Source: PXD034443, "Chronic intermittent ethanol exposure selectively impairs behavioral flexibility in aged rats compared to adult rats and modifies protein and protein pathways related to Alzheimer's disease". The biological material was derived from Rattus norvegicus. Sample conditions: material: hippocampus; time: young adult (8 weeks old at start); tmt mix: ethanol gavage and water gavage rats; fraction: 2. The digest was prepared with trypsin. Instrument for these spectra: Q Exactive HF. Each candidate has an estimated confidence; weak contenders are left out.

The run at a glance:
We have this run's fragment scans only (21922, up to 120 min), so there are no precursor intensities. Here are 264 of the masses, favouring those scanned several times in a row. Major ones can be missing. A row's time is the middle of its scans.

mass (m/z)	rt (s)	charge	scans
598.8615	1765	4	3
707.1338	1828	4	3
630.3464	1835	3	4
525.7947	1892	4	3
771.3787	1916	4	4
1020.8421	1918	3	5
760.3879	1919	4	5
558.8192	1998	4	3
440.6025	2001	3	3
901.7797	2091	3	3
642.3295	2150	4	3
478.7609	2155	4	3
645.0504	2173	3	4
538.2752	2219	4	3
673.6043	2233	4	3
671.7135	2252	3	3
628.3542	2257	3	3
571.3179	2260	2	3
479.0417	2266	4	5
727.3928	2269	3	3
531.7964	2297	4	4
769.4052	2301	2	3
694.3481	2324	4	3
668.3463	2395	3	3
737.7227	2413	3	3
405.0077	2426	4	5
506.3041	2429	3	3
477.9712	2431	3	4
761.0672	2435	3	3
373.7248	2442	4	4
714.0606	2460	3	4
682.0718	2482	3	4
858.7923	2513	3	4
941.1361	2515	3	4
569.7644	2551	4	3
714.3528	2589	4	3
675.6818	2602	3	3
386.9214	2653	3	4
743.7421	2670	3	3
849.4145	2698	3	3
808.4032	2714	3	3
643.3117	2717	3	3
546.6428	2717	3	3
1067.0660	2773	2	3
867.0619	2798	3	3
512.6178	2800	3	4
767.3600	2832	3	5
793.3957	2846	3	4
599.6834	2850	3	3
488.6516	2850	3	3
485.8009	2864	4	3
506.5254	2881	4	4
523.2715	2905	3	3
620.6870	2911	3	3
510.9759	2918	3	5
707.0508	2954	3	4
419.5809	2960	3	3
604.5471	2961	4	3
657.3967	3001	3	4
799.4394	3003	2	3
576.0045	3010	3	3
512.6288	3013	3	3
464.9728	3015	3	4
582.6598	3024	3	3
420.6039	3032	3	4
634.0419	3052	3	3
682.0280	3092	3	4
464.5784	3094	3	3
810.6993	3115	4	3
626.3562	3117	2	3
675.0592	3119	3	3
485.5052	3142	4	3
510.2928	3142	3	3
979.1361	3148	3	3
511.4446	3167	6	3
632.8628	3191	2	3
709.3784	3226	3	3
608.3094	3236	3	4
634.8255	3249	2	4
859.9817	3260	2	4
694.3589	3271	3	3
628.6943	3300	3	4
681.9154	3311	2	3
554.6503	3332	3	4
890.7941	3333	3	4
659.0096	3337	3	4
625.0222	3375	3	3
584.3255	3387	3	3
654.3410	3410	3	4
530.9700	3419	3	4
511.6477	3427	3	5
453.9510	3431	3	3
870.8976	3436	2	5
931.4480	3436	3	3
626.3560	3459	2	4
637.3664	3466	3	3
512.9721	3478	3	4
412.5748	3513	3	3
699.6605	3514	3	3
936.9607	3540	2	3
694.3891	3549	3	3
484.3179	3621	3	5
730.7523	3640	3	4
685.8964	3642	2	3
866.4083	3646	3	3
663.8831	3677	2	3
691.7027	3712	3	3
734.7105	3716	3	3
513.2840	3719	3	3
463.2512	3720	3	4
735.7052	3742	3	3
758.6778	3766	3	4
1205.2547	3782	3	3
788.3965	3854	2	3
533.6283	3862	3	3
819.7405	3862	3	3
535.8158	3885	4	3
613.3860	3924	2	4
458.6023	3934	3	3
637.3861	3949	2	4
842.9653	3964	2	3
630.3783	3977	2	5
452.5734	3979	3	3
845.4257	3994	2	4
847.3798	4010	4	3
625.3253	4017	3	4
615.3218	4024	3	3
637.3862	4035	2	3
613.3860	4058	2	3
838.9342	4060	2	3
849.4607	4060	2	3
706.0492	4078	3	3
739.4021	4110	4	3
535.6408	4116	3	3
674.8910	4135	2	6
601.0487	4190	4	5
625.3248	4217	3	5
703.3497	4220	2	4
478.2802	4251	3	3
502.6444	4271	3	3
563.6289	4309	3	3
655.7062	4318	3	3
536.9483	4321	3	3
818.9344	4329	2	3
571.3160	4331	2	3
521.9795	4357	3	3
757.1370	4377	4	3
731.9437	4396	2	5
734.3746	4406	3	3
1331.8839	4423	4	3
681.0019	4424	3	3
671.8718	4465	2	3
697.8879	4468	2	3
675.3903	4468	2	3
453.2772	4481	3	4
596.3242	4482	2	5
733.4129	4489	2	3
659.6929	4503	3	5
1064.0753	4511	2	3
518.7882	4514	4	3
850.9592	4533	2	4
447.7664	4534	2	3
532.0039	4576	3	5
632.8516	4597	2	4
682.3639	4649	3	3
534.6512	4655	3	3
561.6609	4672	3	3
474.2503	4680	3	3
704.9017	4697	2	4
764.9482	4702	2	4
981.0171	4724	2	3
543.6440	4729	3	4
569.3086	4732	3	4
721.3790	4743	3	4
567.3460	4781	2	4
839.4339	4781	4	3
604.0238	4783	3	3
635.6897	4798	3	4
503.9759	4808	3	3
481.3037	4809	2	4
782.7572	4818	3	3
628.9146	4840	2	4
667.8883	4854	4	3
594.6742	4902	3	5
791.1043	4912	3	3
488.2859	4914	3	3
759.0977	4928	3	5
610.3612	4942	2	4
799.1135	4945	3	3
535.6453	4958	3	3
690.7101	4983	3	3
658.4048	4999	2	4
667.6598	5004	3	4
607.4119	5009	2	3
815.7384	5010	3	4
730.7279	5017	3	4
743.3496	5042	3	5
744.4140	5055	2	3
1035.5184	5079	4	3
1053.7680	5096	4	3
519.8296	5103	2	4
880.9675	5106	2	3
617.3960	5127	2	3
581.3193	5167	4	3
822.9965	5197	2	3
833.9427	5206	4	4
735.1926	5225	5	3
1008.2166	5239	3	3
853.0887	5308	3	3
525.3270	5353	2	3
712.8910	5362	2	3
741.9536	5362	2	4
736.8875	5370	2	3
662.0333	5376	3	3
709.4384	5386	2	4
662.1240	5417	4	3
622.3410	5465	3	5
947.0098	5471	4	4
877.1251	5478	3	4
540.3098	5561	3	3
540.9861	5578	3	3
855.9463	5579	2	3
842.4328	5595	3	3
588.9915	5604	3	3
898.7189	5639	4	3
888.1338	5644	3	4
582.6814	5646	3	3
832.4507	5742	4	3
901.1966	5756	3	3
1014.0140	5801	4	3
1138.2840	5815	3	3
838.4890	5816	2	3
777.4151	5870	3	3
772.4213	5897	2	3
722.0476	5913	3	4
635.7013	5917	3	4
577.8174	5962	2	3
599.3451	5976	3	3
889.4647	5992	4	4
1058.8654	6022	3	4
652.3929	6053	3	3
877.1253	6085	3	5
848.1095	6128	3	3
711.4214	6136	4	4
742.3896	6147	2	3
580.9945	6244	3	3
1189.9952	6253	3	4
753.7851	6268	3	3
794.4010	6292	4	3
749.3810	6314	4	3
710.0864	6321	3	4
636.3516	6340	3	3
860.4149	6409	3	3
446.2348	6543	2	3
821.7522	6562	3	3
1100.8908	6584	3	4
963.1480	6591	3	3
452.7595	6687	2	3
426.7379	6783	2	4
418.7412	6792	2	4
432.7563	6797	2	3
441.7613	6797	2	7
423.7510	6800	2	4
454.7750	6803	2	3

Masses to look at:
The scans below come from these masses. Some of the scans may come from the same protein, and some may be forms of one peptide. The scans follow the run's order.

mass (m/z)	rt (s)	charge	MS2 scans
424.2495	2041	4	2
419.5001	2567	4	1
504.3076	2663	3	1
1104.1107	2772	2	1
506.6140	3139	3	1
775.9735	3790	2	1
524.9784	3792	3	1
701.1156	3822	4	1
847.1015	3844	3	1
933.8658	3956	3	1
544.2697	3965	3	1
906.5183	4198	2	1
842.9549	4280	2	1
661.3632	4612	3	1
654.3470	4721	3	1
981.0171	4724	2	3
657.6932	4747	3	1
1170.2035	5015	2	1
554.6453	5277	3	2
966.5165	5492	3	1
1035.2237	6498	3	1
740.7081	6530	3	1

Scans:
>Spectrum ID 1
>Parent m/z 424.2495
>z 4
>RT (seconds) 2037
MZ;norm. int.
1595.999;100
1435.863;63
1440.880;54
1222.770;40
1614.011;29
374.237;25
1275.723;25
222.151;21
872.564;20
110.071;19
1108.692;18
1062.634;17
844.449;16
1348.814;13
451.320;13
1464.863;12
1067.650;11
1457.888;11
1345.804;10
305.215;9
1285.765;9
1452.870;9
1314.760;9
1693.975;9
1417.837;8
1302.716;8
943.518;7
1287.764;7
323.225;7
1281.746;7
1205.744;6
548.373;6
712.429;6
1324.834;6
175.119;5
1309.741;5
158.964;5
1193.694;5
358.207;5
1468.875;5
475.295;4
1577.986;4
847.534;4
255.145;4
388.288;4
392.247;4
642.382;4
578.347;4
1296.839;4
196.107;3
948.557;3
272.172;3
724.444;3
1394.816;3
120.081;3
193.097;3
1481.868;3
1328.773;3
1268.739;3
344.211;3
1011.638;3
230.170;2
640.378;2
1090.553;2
Identified fragments:
175.119 → y1
255.145 → y2-NH3
272.172 → y2
305.215 → tag ion
724.444 → b4-H3PO4
872.564 → y5
1011.638 → y6-NH3
1108.692 → y7-NH3
1205.744 → y8-NH3
1222.770 → y8
1324.834 → b7-H3PO4
1693.975 → parent
Best hit: [TMTpro]-S[Phospho]PPRPAK[TMTpro]PR (prob. 90%)
Source protein: Myelin-associated oligodendrocyte basic protein (Mobp, Q63327)

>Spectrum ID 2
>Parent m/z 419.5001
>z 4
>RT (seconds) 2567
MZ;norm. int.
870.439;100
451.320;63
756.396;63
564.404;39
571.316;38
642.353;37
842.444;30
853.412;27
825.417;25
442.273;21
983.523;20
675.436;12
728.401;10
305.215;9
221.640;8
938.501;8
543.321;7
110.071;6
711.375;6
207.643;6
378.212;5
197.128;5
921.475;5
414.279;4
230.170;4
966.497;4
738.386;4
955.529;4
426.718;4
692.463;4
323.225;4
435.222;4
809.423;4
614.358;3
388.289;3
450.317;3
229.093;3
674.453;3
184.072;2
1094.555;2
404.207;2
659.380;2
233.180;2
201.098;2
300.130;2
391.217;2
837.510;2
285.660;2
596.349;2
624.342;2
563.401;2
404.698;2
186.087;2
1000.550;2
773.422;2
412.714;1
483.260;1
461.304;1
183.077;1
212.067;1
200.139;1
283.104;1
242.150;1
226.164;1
Identified fragments:
110.071 → immonium H
186.087 → internal-AN
201.098 → internal-NN-CO
221.640 → b1²⁺
226.164 → y1²⁺
229.093 → internal-NN
242.150 → internal-LQ
300.130 → internal-ANN
305.215 → tag ion
414.279 → a1
426.718 → b5-H2O²⁺
442.273 → b1
451.320 → y1
483.260 → b6-H2O²⁺
543.321 → a2
564.404 → y2
571.316 → b2
614.358 → a3
624.342 → b3-H2O
642.353 → b3
674.453 → y3-H2O
675.436 → y3-NH3
692.463 → y3
728.401 → a4
738.386 → b4-H2O
756.396 → b4
842.444 → a5
853.412 → b5-NH3
870.439 → b5
955.529 → a6
966.497 → b6-NH3
983.523 → b6
1094.555 → b7-NH3
Best hit: [TMTpro]-HEANNLQLK[TMTpro] (prob. 99%)
Source protein: Stress-induced-phosphoprotein 1 (Stip1, O35814)

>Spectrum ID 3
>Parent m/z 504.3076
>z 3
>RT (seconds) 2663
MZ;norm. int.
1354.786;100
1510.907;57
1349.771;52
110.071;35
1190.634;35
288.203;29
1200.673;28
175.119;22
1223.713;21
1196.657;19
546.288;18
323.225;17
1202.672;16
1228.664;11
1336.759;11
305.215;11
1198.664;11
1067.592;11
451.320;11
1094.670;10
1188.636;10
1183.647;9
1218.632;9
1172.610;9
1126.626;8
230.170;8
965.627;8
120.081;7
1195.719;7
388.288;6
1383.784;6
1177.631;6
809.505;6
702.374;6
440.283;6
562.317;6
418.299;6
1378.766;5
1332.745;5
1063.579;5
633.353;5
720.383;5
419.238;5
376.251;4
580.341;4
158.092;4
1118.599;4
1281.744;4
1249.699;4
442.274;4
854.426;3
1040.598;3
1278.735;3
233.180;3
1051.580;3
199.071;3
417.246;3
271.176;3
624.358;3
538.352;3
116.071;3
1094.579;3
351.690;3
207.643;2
Identified fragments:
158.092 → y1-NH3
175.119 → y1
271.176 → y2-NH3
288.203 → y2
305.215 → tag ion
417.246 → y3
418.299 → b1
546.288 → y4
965.627 → b3
1094.670 → b4
1195.719 → a5
1223.713 → b5
1510.907 → parent
Best hit: [TMTpro]-LK[TMTpro]DEEIR (prob. 99%)
Source protein: Cullin 2 (Cul2, D4A0H4)

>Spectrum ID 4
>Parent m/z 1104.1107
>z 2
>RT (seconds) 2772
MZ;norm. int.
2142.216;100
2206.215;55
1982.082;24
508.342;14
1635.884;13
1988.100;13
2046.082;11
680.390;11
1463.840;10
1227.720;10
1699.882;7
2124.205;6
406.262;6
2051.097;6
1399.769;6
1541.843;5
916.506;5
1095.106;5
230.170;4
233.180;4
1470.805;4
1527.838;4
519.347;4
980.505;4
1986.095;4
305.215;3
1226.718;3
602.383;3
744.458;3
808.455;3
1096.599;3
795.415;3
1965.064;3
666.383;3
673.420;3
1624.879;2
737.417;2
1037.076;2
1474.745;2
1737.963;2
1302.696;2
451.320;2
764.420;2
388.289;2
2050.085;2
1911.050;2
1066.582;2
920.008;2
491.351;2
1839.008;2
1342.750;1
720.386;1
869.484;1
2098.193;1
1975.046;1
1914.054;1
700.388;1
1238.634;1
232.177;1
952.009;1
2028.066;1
Identified fragments:
305.215 → tag ion
406.262 → b1
451.320 → y1
491.351 → a2
508.342 → y2
519.347 → b2
602.383 → b3-CH4SO
666.383 → b3
673.420 → b4-CH4SO
680.390 → y4
700.388 → y8²⁺
720.386 → internal-GDK[TMTpro]D
737.417 → b4
744.458 → b5-CH4SO
764.420 → b9²⁺
795.415 → y5
808.455 → b5
916.506 → b7-CH4SO
980.505 → b7
1095.106 → parent-H2O²⁺
1227.720 → y6
1342.750 → y7
1399.769 → y8
1463.840 → b9-CH4SO
1470.805 → y9
1527.838 → b9
1541.843 → y10
1624.879 → y11-CH4SO
1635.884 → b11-CH4SO
1699.882 → b11
1737.963 → y12-CH4SO
Best hit: [TMTpro]-TLM[Oxidation]AAGDK[TMTpro]DGDGK[TMTpro] (prob. 99%)
Source protein: Parvalbumin alpha (Pvalb, P02625)

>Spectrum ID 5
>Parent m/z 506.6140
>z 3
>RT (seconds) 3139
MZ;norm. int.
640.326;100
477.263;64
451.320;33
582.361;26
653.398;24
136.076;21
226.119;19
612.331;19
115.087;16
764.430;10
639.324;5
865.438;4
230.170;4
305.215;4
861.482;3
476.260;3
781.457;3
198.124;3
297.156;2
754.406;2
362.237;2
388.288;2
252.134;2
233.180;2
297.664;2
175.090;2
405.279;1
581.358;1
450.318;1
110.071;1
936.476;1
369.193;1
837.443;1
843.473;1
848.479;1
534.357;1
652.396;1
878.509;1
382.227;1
Identified fragments:
136.076 → immonium Y
198.124 → internal-PQ-CO
226.119 → internal-PQ
297.156 → internal-PQA
305.215 → tag ion
362.237 → b1
451.320 → y1
477.263 → b2
582.361 → y2
612.331 → a3
640.326 → b3
653.398 → y3
764.430 → y4-NH3
781.457 → y4
837.443 → a5
861.482 → y5-NH3
865.438 → b5
878.509 → y5
936.476 → b6
Best hit: [TMTpro]-GDYPQAMK[TMTpro] (prob. 99%)
Source protein: Stress-induced-phosphoprotein 1 (Stip1, O35814)

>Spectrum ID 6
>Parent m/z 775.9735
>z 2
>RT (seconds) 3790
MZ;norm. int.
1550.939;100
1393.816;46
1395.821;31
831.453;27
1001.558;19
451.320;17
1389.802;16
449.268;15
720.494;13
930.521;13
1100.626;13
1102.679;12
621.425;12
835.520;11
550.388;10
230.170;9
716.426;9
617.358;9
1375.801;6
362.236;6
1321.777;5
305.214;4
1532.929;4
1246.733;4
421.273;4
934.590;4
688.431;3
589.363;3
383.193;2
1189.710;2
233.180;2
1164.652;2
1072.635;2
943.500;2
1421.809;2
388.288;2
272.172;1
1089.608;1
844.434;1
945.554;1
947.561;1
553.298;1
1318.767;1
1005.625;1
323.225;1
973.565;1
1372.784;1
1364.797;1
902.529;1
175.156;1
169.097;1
Identified fragments:
169.097 → internal-PA
305.214 → tag ion
362.236 → b1
383.193 → internal-PAVD
421.273 → a2
449.268 → b2
451.320 → y1
550.388 → y2
553.298 → internal-PAVDVA
589.363 → a4
617.358 → b4
621.425 → y3
688.431 → a5
716.426 → b5
720.494 → y4
831.453 → b6
835.520 → y5
902.529 → a7
930.521 → b7
934.590 → y6
973.565 → a8
1001.558 → b8
1005.625 → y7
1072.635 → a9
1100.626 → b9
1102.679 → y8
1189.710 → y9
1550.939 → parent
Best hit: [TMTpro]-GSPAVDVAVK[TMTpro] (prob. 99%)
Source protein: Transthyretin (Ttr, P02767)

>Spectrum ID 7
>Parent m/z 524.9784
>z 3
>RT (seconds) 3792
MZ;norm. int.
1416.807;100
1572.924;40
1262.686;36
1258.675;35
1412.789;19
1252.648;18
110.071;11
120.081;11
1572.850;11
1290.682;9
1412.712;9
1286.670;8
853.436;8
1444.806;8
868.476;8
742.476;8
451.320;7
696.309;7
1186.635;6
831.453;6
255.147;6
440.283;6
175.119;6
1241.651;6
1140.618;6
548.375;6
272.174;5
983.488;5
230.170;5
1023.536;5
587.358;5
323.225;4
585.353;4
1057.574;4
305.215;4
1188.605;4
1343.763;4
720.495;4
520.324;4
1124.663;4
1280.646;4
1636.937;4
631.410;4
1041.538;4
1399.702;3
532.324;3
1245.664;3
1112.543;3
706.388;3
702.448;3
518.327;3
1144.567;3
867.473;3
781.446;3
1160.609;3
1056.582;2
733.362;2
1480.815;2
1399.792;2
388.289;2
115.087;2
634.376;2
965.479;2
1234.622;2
Identified fragments: no assignments
Best hit: none found

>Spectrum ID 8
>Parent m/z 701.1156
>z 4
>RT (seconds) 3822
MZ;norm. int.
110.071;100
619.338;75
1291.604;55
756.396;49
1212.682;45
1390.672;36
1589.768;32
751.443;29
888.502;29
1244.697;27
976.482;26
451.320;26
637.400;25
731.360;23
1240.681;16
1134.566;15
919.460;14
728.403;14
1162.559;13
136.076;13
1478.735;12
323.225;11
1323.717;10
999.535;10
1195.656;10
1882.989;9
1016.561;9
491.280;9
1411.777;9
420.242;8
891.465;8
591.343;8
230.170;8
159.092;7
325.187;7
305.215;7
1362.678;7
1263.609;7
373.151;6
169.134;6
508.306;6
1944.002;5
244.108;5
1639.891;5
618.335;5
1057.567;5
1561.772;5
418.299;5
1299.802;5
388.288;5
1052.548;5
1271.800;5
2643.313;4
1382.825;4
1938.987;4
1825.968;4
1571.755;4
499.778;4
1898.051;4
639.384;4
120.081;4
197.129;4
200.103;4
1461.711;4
Identified fragments:
110.071 → immonium H
136.076 → immonium Y
159.092 → immonium W
169.134 → internal-PV-CO
197.129 → internal-PV
200.103 → internal-AQ
244.108 → internal-GW
305.215 → tag ion
325.187 → internal-QPV
373.151 → internal-GWE
420.242 → b1
451.320 → y1
491.280 → b2
591.343 → a3
619.338 → b3
637.400 → y2
728.403 → a4
731.360 → b10²⁺
751.443 → y3
756.396 → b4
888.502 → y4
891.465 → a5
919.460 → b5
976.482 → b6
999.535 → y5-NH3
1016.561 → y5
1134.566 → a7
1162.559 → b7
1195.656 → y7-NH3
1212.682 → y7
1263.609 → a8
1291.604 → b8
1323.717 → y8-NH3
1362.678 → a9
1390.672 → b9
1411.777 → y9
1461.711 → b10
1561.772 → a11
1571.755 → b11-H2O
1589.768 → b11
1639.891 → y11
1825.968 → y12
1882.989 → y13
Best hit: [TMTpro]-DAQHYGWEVAQPVQHNWK[TMTpro] (prob. 99%)
Source protein: Thioredoxin reductase 2, mitochondrial (Txnrd2, Q9Z0J5)

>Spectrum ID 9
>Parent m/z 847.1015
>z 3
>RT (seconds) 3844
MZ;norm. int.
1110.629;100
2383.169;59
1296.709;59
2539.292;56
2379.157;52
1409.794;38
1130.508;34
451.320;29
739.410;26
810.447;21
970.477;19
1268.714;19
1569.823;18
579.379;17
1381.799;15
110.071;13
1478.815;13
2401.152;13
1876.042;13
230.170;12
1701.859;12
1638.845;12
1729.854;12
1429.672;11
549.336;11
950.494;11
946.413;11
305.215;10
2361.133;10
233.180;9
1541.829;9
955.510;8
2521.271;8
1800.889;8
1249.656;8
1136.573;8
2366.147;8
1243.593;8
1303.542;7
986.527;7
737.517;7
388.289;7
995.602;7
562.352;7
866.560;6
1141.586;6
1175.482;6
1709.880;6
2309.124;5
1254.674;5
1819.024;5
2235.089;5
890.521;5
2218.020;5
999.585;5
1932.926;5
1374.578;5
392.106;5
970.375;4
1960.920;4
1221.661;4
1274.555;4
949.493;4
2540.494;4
Identified fragments:
305.215 → tag ion
392.106 → internal-C[Carbamidomethyl]C[Carbamidomethyl]A
451.320 → y1
562.352 → y2-NH3
579.379 → y2
737.517 → b1
739.410 → y3
810.447 → y4
866.560 → b2
970.477 → y5
995.602 → b3
1110.629 → b4
1130.508 → y6
1243.593 → y7
1268.714 → a5
1296.709 → b5
1381.799 → a6
1409.794 → b6
1429.672 → y8
1541.829 → a7
1569.823 → b7
1701.859 → a8
1729.854 → b8
1800.889 → b9
1932.926 → a10
1960.920 → b10
2539.292 → parent
Best hit: [TMTpro]-K[TMTpro]EEDWIC[Carbamidomethyl]C[Carbamidomethyl]AC[Carbamidomethyl]QK[TMTpro] (prob. 99%)
Source protein: Myelin-associated oligodendrocyte basic protein (Mobp, Q63327)

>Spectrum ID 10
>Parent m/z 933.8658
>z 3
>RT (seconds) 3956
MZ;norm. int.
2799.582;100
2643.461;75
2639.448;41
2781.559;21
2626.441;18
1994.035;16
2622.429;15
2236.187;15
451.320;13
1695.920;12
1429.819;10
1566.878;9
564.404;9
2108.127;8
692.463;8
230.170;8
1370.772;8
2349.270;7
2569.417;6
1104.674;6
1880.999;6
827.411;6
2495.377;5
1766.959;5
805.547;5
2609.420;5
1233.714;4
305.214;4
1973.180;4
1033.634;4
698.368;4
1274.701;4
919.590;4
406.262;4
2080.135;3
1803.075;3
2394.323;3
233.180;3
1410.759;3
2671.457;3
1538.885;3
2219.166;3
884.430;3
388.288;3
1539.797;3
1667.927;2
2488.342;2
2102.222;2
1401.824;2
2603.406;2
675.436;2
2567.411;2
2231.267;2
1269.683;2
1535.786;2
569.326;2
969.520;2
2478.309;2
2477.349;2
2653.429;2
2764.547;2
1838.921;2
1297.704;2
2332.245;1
Against scan 2, this peptide measures about 1124.60 Da heavier. The peaks in common include scan 2's y1, y2 and y3. Shifted by that mass: scan 2's b1 to 1566.878 (b8 here), b2 to 1695.920 (b9 here), b3 to 1766.959 (b10 here), b4 to 1880.999 (b11 here), b6 to 2108.127 (b13 here).
Identified fragments:
305.214 → tag ion
406.262 → b1
451.320 → y1
564.404 → y2
569.326 → b2
675.436 → y3-NH3
692.463 → y3
698.368 → b3
805.547 → y4
827.411 → b4
884.430 → b5
919.590 → y5
1033.634 → y6
1104.674 → y7
1233.714 → y8
1370.772 → y9
1401.824 → a7
1429.819 → b7
1538.885 → a8
1566.878 → b8
1667.927 → a9
1695.920 → b9
1766.959 → b10
1803.075 → y10
1880.999 → b11
1973.180 → y12
2080.135 → a13
2102.222 → y13
2108.127 → b13
2219.166 → b14-NH3
2231.267 → y14
2236.187 → b14
2332.245 → b15-NH3
2349.270 → b15
2394.323 → y15
2799.582 → parent
Best hit: [TMTpro]-TYEEGLK[TMTpro]HEANNLQLK[TMTpro] (prob. 99%)
Source protein: Stress-induced-phosphoprotein 1 (Stip1, O35814)

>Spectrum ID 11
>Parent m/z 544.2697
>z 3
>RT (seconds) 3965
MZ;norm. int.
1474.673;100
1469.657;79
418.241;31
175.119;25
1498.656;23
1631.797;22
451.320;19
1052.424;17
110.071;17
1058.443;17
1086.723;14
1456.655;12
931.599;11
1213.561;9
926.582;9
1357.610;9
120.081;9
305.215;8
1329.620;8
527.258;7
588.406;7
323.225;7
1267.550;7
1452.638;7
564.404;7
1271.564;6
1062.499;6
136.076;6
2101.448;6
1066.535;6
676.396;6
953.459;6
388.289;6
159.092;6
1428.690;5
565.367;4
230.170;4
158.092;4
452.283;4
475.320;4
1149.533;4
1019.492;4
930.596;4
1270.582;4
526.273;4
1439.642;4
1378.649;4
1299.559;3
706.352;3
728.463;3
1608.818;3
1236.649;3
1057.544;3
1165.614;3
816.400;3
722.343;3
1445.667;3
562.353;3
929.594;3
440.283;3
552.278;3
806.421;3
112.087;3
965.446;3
Identified fragments:
112.087 → immonium R-NH3
158.092 → y1-NH3
159.092 → immonium W
175.119 → y1
305.215 → tag ion
418.241 → y4
552.278 → b2
706.352 → b4
722.343 → y7-NH3
965.446 → y9-NH3
1062.499 → y10-NH3
1149.533 → y11-NH3
1213.561 → b8
1270.582 → b9
1329.620 → a10
1357.610 → b10
Best hit: [TMTpro]-C[Carbamidomethyl]SPGWLADGSVR and a sodium ion in place of a proton (+21.982 Da), position not fixed by the fragments (prob. 90%)
Source protein: Brevican core protein (Bcan, P55068)

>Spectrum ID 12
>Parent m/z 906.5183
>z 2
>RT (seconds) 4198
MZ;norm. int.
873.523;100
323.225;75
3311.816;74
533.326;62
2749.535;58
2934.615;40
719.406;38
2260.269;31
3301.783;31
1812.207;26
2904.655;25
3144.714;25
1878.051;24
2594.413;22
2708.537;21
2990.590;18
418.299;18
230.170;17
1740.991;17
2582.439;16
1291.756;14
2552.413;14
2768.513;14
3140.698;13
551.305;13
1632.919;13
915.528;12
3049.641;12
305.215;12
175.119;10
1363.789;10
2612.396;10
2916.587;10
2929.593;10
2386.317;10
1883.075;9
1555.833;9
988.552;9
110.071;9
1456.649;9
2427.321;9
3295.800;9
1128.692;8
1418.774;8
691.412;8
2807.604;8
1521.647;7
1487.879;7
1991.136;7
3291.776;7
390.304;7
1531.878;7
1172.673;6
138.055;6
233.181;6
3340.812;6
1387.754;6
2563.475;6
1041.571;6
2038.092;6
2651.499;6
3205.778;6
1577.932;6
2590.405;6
Identified fragments: no assignments
Best hit: no peptide assigned

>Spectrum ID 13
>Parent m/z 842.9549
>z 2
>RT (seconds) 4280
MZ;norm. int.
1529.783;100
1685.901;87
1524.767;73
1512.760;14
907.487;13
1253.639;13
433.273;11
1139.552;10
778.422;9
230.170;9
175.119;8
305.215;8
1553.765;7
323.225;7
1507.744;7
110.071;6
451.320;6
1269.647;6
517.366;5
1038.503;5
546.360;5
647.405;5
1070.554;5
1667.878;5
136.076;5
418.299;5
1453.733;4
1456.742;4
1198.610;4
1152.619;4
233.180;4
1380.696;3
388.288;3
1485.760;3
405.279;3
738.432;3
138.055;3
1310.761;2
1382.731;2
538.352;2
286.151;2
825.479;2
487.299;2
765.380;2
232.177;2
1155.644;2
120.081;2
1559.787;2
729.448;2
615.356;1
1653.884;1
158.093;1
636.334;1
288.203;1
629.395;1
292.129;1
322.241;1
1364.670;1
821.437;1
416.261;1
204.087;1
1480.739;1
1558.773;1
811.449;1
Identified fragments:
136.076 → immonium Y
158.093 → y1-NH3
175.119 → y1
286.151 → y2-NH3
305.215 → tag ion
405.279 → a1
416.261 → y3
433.273 → b1
487.299 → y4
546.360 → b2
615.356 → y5
629.395 → b3-H2O
647.405 → b3
778.422 → y6
907.487 → b5
1038.503 → y8
1070.554 → b6
1139.552 → y9
1198.610 → b7
1269.647 → b8
1382.731 → b9
Best hit: [TMTpro]-QLTMEYQALQR (prob. 99%)
Source protein: Janus kinase and microtubule interacting protein 3 (Jakmip3, D3ZXX4)

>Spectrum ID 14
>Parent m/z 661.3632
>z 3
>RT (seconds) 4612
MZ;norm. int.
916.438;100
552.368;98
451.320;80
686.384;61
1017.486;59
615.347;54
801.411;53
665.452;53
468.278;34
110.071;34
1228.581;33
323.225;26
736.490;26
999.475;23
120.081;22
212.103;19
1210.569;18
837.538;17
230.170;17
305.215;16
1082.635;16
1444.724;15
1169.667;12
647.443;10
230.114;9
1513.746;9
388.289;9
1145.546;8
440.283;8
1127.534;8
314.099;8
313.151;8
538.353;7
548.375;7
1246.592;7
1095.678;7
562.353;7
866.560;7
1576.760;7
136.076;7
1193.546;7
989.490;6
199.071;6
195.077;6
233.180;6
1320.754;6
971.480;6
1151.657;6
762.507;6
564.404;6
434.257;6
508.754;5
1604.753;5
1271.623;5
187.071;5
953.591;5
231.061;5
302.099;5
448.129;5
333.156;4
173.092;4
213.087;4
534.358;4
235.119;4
Identified fragments:
120.081 → immonium F
136.076 → immonium Y
173.092 → internal-TA
187.071 → internal-AD
212.103 → internal-TQ-H2O
230.114 → internal-TQ
231.061 → internal-DD
302.099 → internal-ADD
305.215 → tag ion
440.283 → a1
451.320 → y1
468.278 → b1
534.358 → y2-H2O
552.368 → y2
615.347 → b2
647.443 → y3-H2O
665.452 → y3
686.384 → b3
736.490 → y4
801.411 → b4
837.538 → y5
916.438 → b5
989.490 → a6
999.475 → b6-H2O
1017.486 → b6
1127.534 → b7-H2O
1145.546 → b7
1228.581 → b8-H2O
1246.592 → b8
1513.746 → b11-H2O
Best hit: [TMTpro]-YFADDTQTALTK[TMTpro] (prob. 99%)
Source protein: E3 UFM1-protein ligase 1 (Ufl1, B2GV24)

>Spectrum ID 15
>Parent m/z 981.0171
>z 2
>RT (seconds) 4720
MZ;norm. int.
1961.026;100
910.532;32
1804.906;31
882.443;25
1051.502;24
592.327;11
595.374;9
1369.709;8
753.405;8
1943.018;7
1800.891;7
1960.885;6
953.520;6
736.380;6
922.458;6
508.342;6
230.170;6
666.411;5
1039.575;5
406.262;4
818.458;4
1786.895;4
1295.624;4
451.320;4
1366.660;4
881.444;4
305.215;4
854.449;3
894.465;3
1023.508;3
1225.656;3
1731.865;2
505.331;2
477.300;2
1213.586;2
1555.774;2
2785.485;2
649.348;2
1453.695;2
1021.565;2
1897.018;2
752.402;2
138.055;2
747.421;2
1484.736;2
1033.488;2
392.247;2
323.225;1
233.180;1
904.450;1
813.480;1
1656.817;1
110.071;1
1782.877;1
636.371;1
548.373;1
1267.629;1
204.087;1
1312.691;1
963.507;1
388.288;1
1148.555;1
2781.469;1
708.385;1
Identified fragments:
305.215 → tag ion
406.262 → b1
451.320 → y1
477.300 → b2
508.342 → y2
592.327 → b3
595.374 → y3
649.348 → b4
666.411 → y4
708.385 → a5
736.380 → b5
813.480 → y5
894.465 → a6
904.450 → b6-H2O
910.532 → y6
922.458 → b6
1021.565 → y7-H2O
1023.508 → a7
1033.488 → b7-H2O
1039.575 → y7
1051.502 → b7
1148.555 → b8
1225.656 → y8
1267.629 → a9
1295.624 → b9
1312.691 → y9
1366.660 → b10
1369.709 → y10
1453.695 → b11
1484.736 → y11
1555.774 → y12
1961.026 → parent
Best hit: [TMTpro]-TADGSWEPFASGK[TMTpro] (prob. 99%)
Source protein: Transthyretin (Ttr, P02767)

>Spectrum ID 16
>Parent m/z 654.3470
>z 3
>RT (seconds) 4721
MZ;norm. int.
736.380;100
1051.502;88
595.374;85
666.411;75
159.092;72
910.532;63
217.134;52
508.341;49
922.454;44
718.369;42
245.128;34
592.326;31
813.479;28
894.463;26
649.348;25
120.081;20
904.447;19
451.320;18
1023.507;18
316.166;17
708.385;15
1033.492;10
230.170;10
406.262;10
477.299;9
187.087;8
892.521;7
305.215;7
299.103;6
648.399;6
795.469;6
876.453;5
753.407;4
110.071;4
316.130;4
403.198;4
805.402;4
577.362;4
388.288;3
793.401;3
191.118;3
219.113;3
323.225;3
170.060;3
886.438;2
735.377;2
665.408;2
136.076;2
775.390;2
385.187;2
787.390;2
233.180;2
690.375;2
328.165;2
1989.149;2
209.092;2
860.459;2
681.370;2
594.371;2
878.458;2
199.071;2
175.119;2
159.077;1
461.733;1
Same neutral mass as scan 15, at another charge and at about the same time. The peaks in common include that scan's b6, b7, y1, y2, y3, y4, y5 and y6.
Identified fragments:
120.081 → immonium F
159.077 → internal-AS
159.092 → immonium W
191.118 → internal-FA-CO
217.134 → internal-PF-CO
219.113 → internal-FA
245.128 → internal-PF
305.215 → tag ion
316.130 → internal-WE
316.166 → internal-PFA
403.198 → internal-PFAS
406.262 → b1
451.320 → y1
477.299 → b2
508.341 → y2
577.362 → y3-H2O
592.326 → b3
595.374 → y3
648.399 → y4-H2O
649.348 → b4
666.411 → y4
708.385 → a5
718.369 → b5-H2O
736.380 → b5
795.469 → y5-H2O
813.479 → y5
892.521 → y6-H2O
894.463 → a6
904.447 → b6-H2O
910.532 → y6
922.454 → b6
1023.507 → a7
1033.492 → b7-H2O
1051.502 → b7
Best hit: [TMTpro]-TADGSWEPFASGK[TMTpro] (prob. 99%)
Source protein: Transthyretin (Ttr, P02767)

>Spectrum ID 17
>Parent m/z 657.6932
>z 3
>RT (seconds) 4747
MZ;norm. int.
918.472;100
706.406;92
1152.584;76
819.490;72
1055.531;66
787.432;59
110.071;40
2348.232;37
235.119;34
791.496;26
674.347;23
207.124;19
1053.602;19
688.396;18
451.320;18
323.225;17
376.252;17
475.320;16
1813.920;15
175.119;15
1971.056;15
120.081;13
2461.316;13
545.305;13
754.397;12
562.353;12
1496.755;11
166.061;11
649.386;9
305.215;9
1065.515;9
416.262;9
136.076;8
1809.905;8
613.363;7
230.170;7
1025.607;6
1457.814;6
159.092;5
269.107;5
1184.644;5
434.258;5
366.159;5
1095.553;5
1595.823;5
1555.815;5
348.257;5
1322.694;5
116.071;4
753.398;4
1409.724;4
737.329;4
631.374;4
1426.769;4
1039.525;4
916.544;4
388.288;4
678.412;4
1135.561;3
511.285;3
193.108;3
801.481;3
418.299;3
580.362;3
Identified fragments:
110.071 → immonium H
175.119 → y1
207.124 → internal-PH-CO
235.119 → internal-PH
269.107 → internal-HM
305.215 → tag ion
348.257 → a1
366.159 → internal-PHM
376.252 → b1
416.262 → y3
475.320 → b2
545.305 → y4
562.353 → b3
631.374 → b4-H2O
649.386 → b4
674.347 → y5
678.412 → a5
688.396 → b5-H2O
706.406 → b5
737.329 → internal-PHMIEE
787.432 → y6
791.496 → a6
801.481 → b6-H2O
819.490 → b6
916.544 → b7
918.472 → y7
1025.607 → a8
1053.602 → b8
1055.531 → y8
1135.561 → y9-NH3
1152.584 → y9
1184.644 → b9
1322.694 → y11
1409.724 → y12
1426.769 → b11
1496.755 → y13
1555.815 → b12
1595.823 → y14
1971.056 → parent
Best hit: [TMTpro]-AVSSGLPHMIEELQR (prob. 99%)
Source protein: Cullin 2 (Cul2, D4A0H4)

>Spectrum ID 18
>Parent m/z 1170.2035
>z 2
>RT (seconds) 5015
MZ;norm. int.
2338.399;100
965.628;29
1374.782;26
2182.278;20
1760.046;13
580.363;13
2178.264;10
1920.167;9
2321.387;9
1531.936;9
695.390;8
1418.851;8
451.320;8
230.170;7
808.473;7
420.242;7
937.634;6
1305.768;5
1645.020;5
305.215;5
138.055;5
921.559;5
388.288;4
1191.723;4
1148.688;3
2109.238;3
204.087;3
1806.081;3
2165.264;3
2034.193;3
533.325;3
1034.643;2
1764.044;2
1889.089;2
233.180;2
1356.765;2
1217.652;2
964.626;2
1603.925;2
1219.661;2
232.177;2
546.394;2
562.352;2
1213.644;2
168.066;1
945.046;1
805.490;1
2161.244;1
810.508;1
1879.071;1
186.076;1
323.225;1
Identified fragments:
305.215 → tag ion
420.242 → b1
451.320 → y1
533.325 → b2
546.394 → internal-LK[TMTpro]
562.352 → y2-H2O
580.363 → y2
695.390 → y3
808.473 → y4
921.559 → y5
937.634 → a3
945.046 → b11²⁺
965.628 → b3
1034.643 → y6
1148.688 → y7
1191.723 → b5
1305.768 → b6
1356.765 → y9-H2O
1374.782 → y9
1418.851 → b7
1531.936 → b8
1645.020 → b9
1760.046 → b10
1889.089 → b11
1920.167 → y11
Best hit: [TMTpro]-DLK[TMTpro]PENLLLDEK[TMTpro] (prob. 99%)
Source protein: Serine/threonine-protein kinase BRSK1 (Brsk1, B2DD29)

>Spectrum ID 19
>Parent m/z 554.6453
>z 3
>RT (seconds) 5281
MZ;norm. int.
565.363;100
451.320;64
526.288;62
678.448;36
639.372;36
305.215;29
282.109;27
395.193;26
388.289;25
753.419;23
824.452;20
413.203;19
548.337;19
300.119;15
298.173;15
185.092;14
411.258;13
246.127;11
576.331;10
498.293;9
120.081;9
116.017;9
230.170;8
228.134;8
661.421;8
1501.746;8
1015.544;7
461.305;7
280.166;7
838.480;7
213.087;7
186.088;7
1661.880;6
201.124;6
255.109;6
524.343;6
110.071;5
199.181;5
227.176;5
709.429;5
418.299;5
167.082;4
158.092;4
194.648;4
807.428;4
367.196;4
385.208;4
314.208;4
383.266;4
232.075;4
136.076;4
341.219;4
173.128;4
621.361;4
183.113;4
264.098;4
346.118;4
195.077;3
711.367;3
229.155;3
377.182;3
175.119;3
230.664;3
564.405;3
Identified fragments:
158.092 → internal-NA-CO
173.128 → internal-SL-CO
183.113 → internal-SL-H2O
185.092 → a2
186.088 → internal-NA
195.077 → b2-H2O
199.181 → internal-LL-CO
201.124 → internal-SL
213.087 → b2
227.176 → internal-LL
228.134 → internal-IN
232.075 → internal-AC[Carbamidomethyl]
282.109 → b3-H2O
300.119 → b3
305.215 → tag ion
314.208 → internal-SLL
341.219 → internal-LIN
346.118 → internal-NAC[Carbamidomethyl]
385.208 → a4
395.193 → b4-H2O
411.258 → internal-PSLL
413.203 → b4
451.320 → y1
498.293 → a5
524.343 → internal-PSLLI
526.288 → b5
548.337 → y2-NH3
565.363 → y2
621.361 → b6-H2O
639.372 → b6
661.421 → y3-NH3
678.448 → y3
753.419 → b7
807.428 → b8-NH3
824.452 → b8
838.480 → y4
Best hit: DPSLLINAC[Carbamidomethyl]LNK[TMTpro] (prob. 99%)
Source protein: WD repeat-containing protein 13 (Wdr13, A6KP51)

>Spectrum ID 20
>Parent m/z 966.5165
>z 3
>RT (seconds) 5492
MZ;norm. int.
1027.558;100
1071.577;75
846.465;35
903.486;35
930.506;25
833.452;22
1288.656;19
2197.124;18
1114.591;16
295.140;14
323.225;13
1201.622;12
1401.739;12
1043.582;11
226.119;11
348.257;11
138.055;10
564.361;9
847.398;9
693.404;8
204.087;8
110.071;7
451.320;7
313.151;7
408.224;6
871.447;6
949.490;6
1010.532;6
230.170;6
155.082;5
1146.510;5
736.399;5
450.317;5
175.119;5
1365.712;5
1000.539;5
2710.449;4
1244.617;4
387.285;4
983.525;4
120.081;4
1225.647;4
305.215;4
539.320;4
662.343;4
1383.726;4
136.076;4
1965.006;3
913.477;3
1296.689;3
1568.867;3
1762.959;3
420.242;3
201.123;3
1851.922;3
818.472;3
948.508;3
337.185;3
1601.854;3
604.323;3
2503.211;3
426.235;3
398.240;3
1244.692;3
Identified fragments:
136.076 → immonium Y
155.082 → internal-GP
175.119 → y1
201.123 → internal-SI
226.119 → internal-GPA
305.215 → tag ion
313.151 → internal-PGAS
408.224 → y7-H2O²⁺
420.242 → b1
426.235 → internal-PGASI
539.320 → internal-PGASIL
662.343 → b4
736.399 → y6
818.472 → a6
833.452 → y7
846.465 → b6
903.486 → b7
913.477 → y8-NH3
930.506 → y8
1000.539 → b8
1010.532 → y9-NH3
1027.558 → y9
1043.582 → a9
1071.577 → b9
1114.591 → y10
1201.622 → y11
1225.647 → b11
1288.656 → y12
1296.689 → b12
1365.712 → b13-H2O
1383.726 → b13
1401.739 → y13
1601.854 → y15
Best hit: [TMTpro]-DQGGALGPAPGASILSSSPPPPSTLYR (prob. 99%)
Source protein: Neuronal tyrosine-phosphorylated phosphoinositide-3-kinase adaptor 2 (Nyap2, A0A8I5ZK71)

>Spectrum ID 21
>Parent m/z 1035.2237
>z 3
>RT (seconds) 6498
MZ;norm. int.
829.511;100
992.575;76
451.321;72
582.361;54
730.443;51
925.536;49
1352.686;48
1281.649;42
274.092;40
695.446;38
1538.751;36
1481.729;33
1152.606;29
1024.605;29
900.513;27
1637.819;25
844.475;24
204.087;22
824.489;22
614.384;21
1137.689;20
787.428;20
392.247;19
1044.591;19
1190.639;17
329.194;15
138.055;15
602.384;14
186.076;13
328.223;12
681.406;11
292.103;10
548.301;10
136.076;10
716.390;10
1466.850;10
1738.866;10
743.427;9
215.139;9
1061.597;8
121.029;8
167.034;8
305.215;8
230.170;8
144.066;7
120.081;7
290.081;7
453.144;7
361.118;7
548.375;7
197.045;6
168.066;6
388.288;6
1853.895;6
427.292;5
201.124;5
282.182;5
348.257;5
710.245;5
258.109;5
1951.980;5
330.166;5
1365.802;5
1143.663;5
Identified fragments:
136.076 → immonium Y
201.124 → internal-VT
258.109 → internal-AEG
290.081 → internal-C[Carbamidomethyl]E
305.215 → tag ion
330.166 → internal-TDI
361.118 → internal-C[Carbamidomethyl]EA
392.247 → b1
427.292 → internal-ILVT
451.321 → y1
453.144 → internal-YC[Carbamidomethyl]E
582.361 → y2
602.384 → b3
695.446 → y3
730.443 → b4
824.489 → y4
829.511 → b5
925.536 → y5
992.575 → b6
1024.605 → y6
1137.689 → y7
1152.606 → b7
1281.649 → b8
1352.686 → b9
1365.802 → y9
1466.850 → y10
1481.729 → b10
1538.751 → b11
1637.819 → b12
1738.866 → b13
1853.895 → b14
Best hit: [TMTpro]-SPLQVYC[Carbamidomethyl]EAEGVTDILVTELMK[TMTpro] (prob. 99%)
Source protein: Janus kinase and microtubule interacting protein 3 (Jakmip3, D3ZXX4)

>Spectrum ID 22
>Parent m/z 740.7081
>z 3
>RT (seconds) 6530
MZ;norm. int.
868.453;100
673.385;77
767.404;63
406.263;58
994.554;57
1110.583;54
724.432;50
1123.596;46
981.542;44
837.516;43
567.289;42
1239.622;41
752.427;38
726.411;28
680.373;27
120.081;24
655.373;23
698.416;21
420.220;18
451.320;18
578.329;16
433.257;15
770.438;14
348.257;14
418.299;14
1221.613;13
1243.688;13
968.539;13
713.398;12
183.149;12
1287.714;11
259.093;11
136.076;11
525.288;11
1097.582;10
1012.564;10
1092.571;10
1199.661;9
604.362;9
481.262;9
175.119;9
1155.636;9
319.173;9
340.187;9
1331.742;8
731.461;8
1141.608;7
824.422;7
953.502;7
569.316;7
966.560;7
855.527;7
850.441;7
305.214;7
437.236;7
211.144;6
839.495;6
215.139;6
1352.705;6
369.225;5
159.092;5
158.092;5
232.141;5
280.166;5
Identified fragments:
120.081 → immonium F
158.092 → y1-NH3
175.119 → y1
183.149 → internal-PL-CO
211.144 → internal-PL
215.139 → internal-LT
232.141 → y2
259.093 → internal-EE
305.214 → tag ion
319.173 → y3
340.187 → internal-PLE
406.263 → b1
420.220 → y4
567.289 → y5
604.362 → b3
673.385 → b4-H3PO4
680.373 → y6
767.404 → y7
770.438 → b5-H3PO4
850.441 → y8-H2O
868.453 → y8
981.542 → y9
1012.564 → b7-H3PO4
1092.571 → y10-H2O
1110.583 → y10
1141.608 → b8-H3PO4
1221.613 → y11-H2O
1239.622 → y11
1352.705 → y12
Best hit: [TMTpro]-TPTS[Phospho]PLEELTSLFTSGR (prob. 98%)
Source protein: Neuronal tyrosine-phosphorylated phosphoinositide-3-kinase adaptor 2 (Nyap2, A0A8I5ZK71)

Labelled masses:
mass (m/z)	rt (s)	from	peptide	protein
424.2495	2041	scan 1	[TMTpro]-S[Phospho]PPRPAK[TMTpro]PR	Mobp
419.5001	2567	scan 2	[TMTpro]-HEANNLQLK[TMTpro]	Stip1
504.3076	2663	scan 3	[TMTpro]-LK[TMTpro]DEEIR	Cul2
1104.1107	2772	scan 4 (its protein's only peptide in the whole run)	[TMTpro]-TLM[Oxidation]AAGDK[TMTpro]DGDGK[TMTpro]	Pvalb (rests on one peptide)
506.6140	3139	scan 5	[TMTpro]-GDYPQAMK[TMTpro]	Stip1
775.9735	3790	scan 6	[TMTpro]-GSPAVDVAVK[TMTpro]	Ttr
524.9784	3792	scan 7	not assigned	-
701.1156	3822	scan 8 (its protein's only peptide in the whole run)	[TMTpro]-DAQHYGWEVAQPVQHNWK[TMTpro]	Txnrd2 (rests on one peptide)
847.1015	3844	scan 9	[TMTpro]-K[TMTpro]EEDWIC[Carbamidomethyl]C[Carbamidomethyl]AC[Carbamidomethyl]QK[TMTpro]	Mobp
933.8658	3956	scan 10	[TMTpro]-TYEEGLK[TMTpro]HEANNLQLK[TMTpro]	Stip1
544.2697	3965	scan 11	[TMTpro]-C[Carbamidomethyl]SPGWLADGSVR, carrying a sodium ion in place of a proton (+21.982 Da) at an undetermined site	Bcan
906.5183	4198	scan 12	not assigned	-
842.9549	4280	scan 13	[TMTpro]-QLTMEYQALQR	Jakmip3
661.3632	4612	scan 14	[TMTpro]-YFADDTQTALTK[TMTpro]	Ufl1
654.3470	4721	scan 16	[TMTpro]-TADGSWEPFASGK[TMTpro]	Ttr
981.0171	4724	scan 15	[TMTpro]-TADGSWEPFASGK[TMTpro]	Ttr
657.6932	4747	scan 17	[TMTpro]-AVSSGLPHMIEELQR	Cul2
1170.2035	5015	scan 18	[TMTpro]-DLK[TMTpro]PENLLLDEK[TMTpro]	Brsk1
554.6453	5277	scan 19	DPSLLINAC[Carbamidomethyl]LNK[TMTpro]	Wdr13
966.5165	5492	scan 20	[TMTpro]-DQGGALGPAPGASILSSSPPPPSTLYR	Nyap2
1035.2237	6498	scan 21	[TMTpro]-SPLQVYC[Carbamidomethyl]EAEGVTDILVTELMK[TMTpro]	Jakmip3
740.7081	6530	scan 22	[TMTpro]-TPTS[Phospho]PLEELTSLFTSGR	Nyap2

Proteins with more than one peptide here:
- Scans 1 and 9: 2 peptides of Myelin-associated oligodendrocyte basic protein (Mobp, Q63327). These scans cover residues 56-67 and 98-106 of its 170 residues.
- Scans 2, 5 and 10: 3 peptides of Stress-induced-phosphoprotein 1 (Stip1, O35814). These scans cover residues 94-109 and 374-381 of its 543 residues.
- Scans 3 and 17: 2 peptides of Cullin 2 (Cul2, D4A0H4). These scans cover residues 243-249 and 303-317 of its 745 residues.
- Scans 6, 15 and 16: 2 peptides of Transthyretin (Ttr, P02767). These scans cover residues 42-51 and 56-68 of its 147 residues.
- Scans 13 and 21: 2 peptides of Janus kinase and microtubule interacting protein 3 (Jakmip3, D3ZXX4). These scans cover residues 504-514 and 637-658 of its 846 residues.
- Scans 20 and 22: 2 peptides of Neuronal tyrosine-phosphorylated phosphoinositide-3-kinase adaptor 2 (Nyap2, A0A8I5ZK71). These scans cover residues 425-451 and 535-551 of its 749 residues.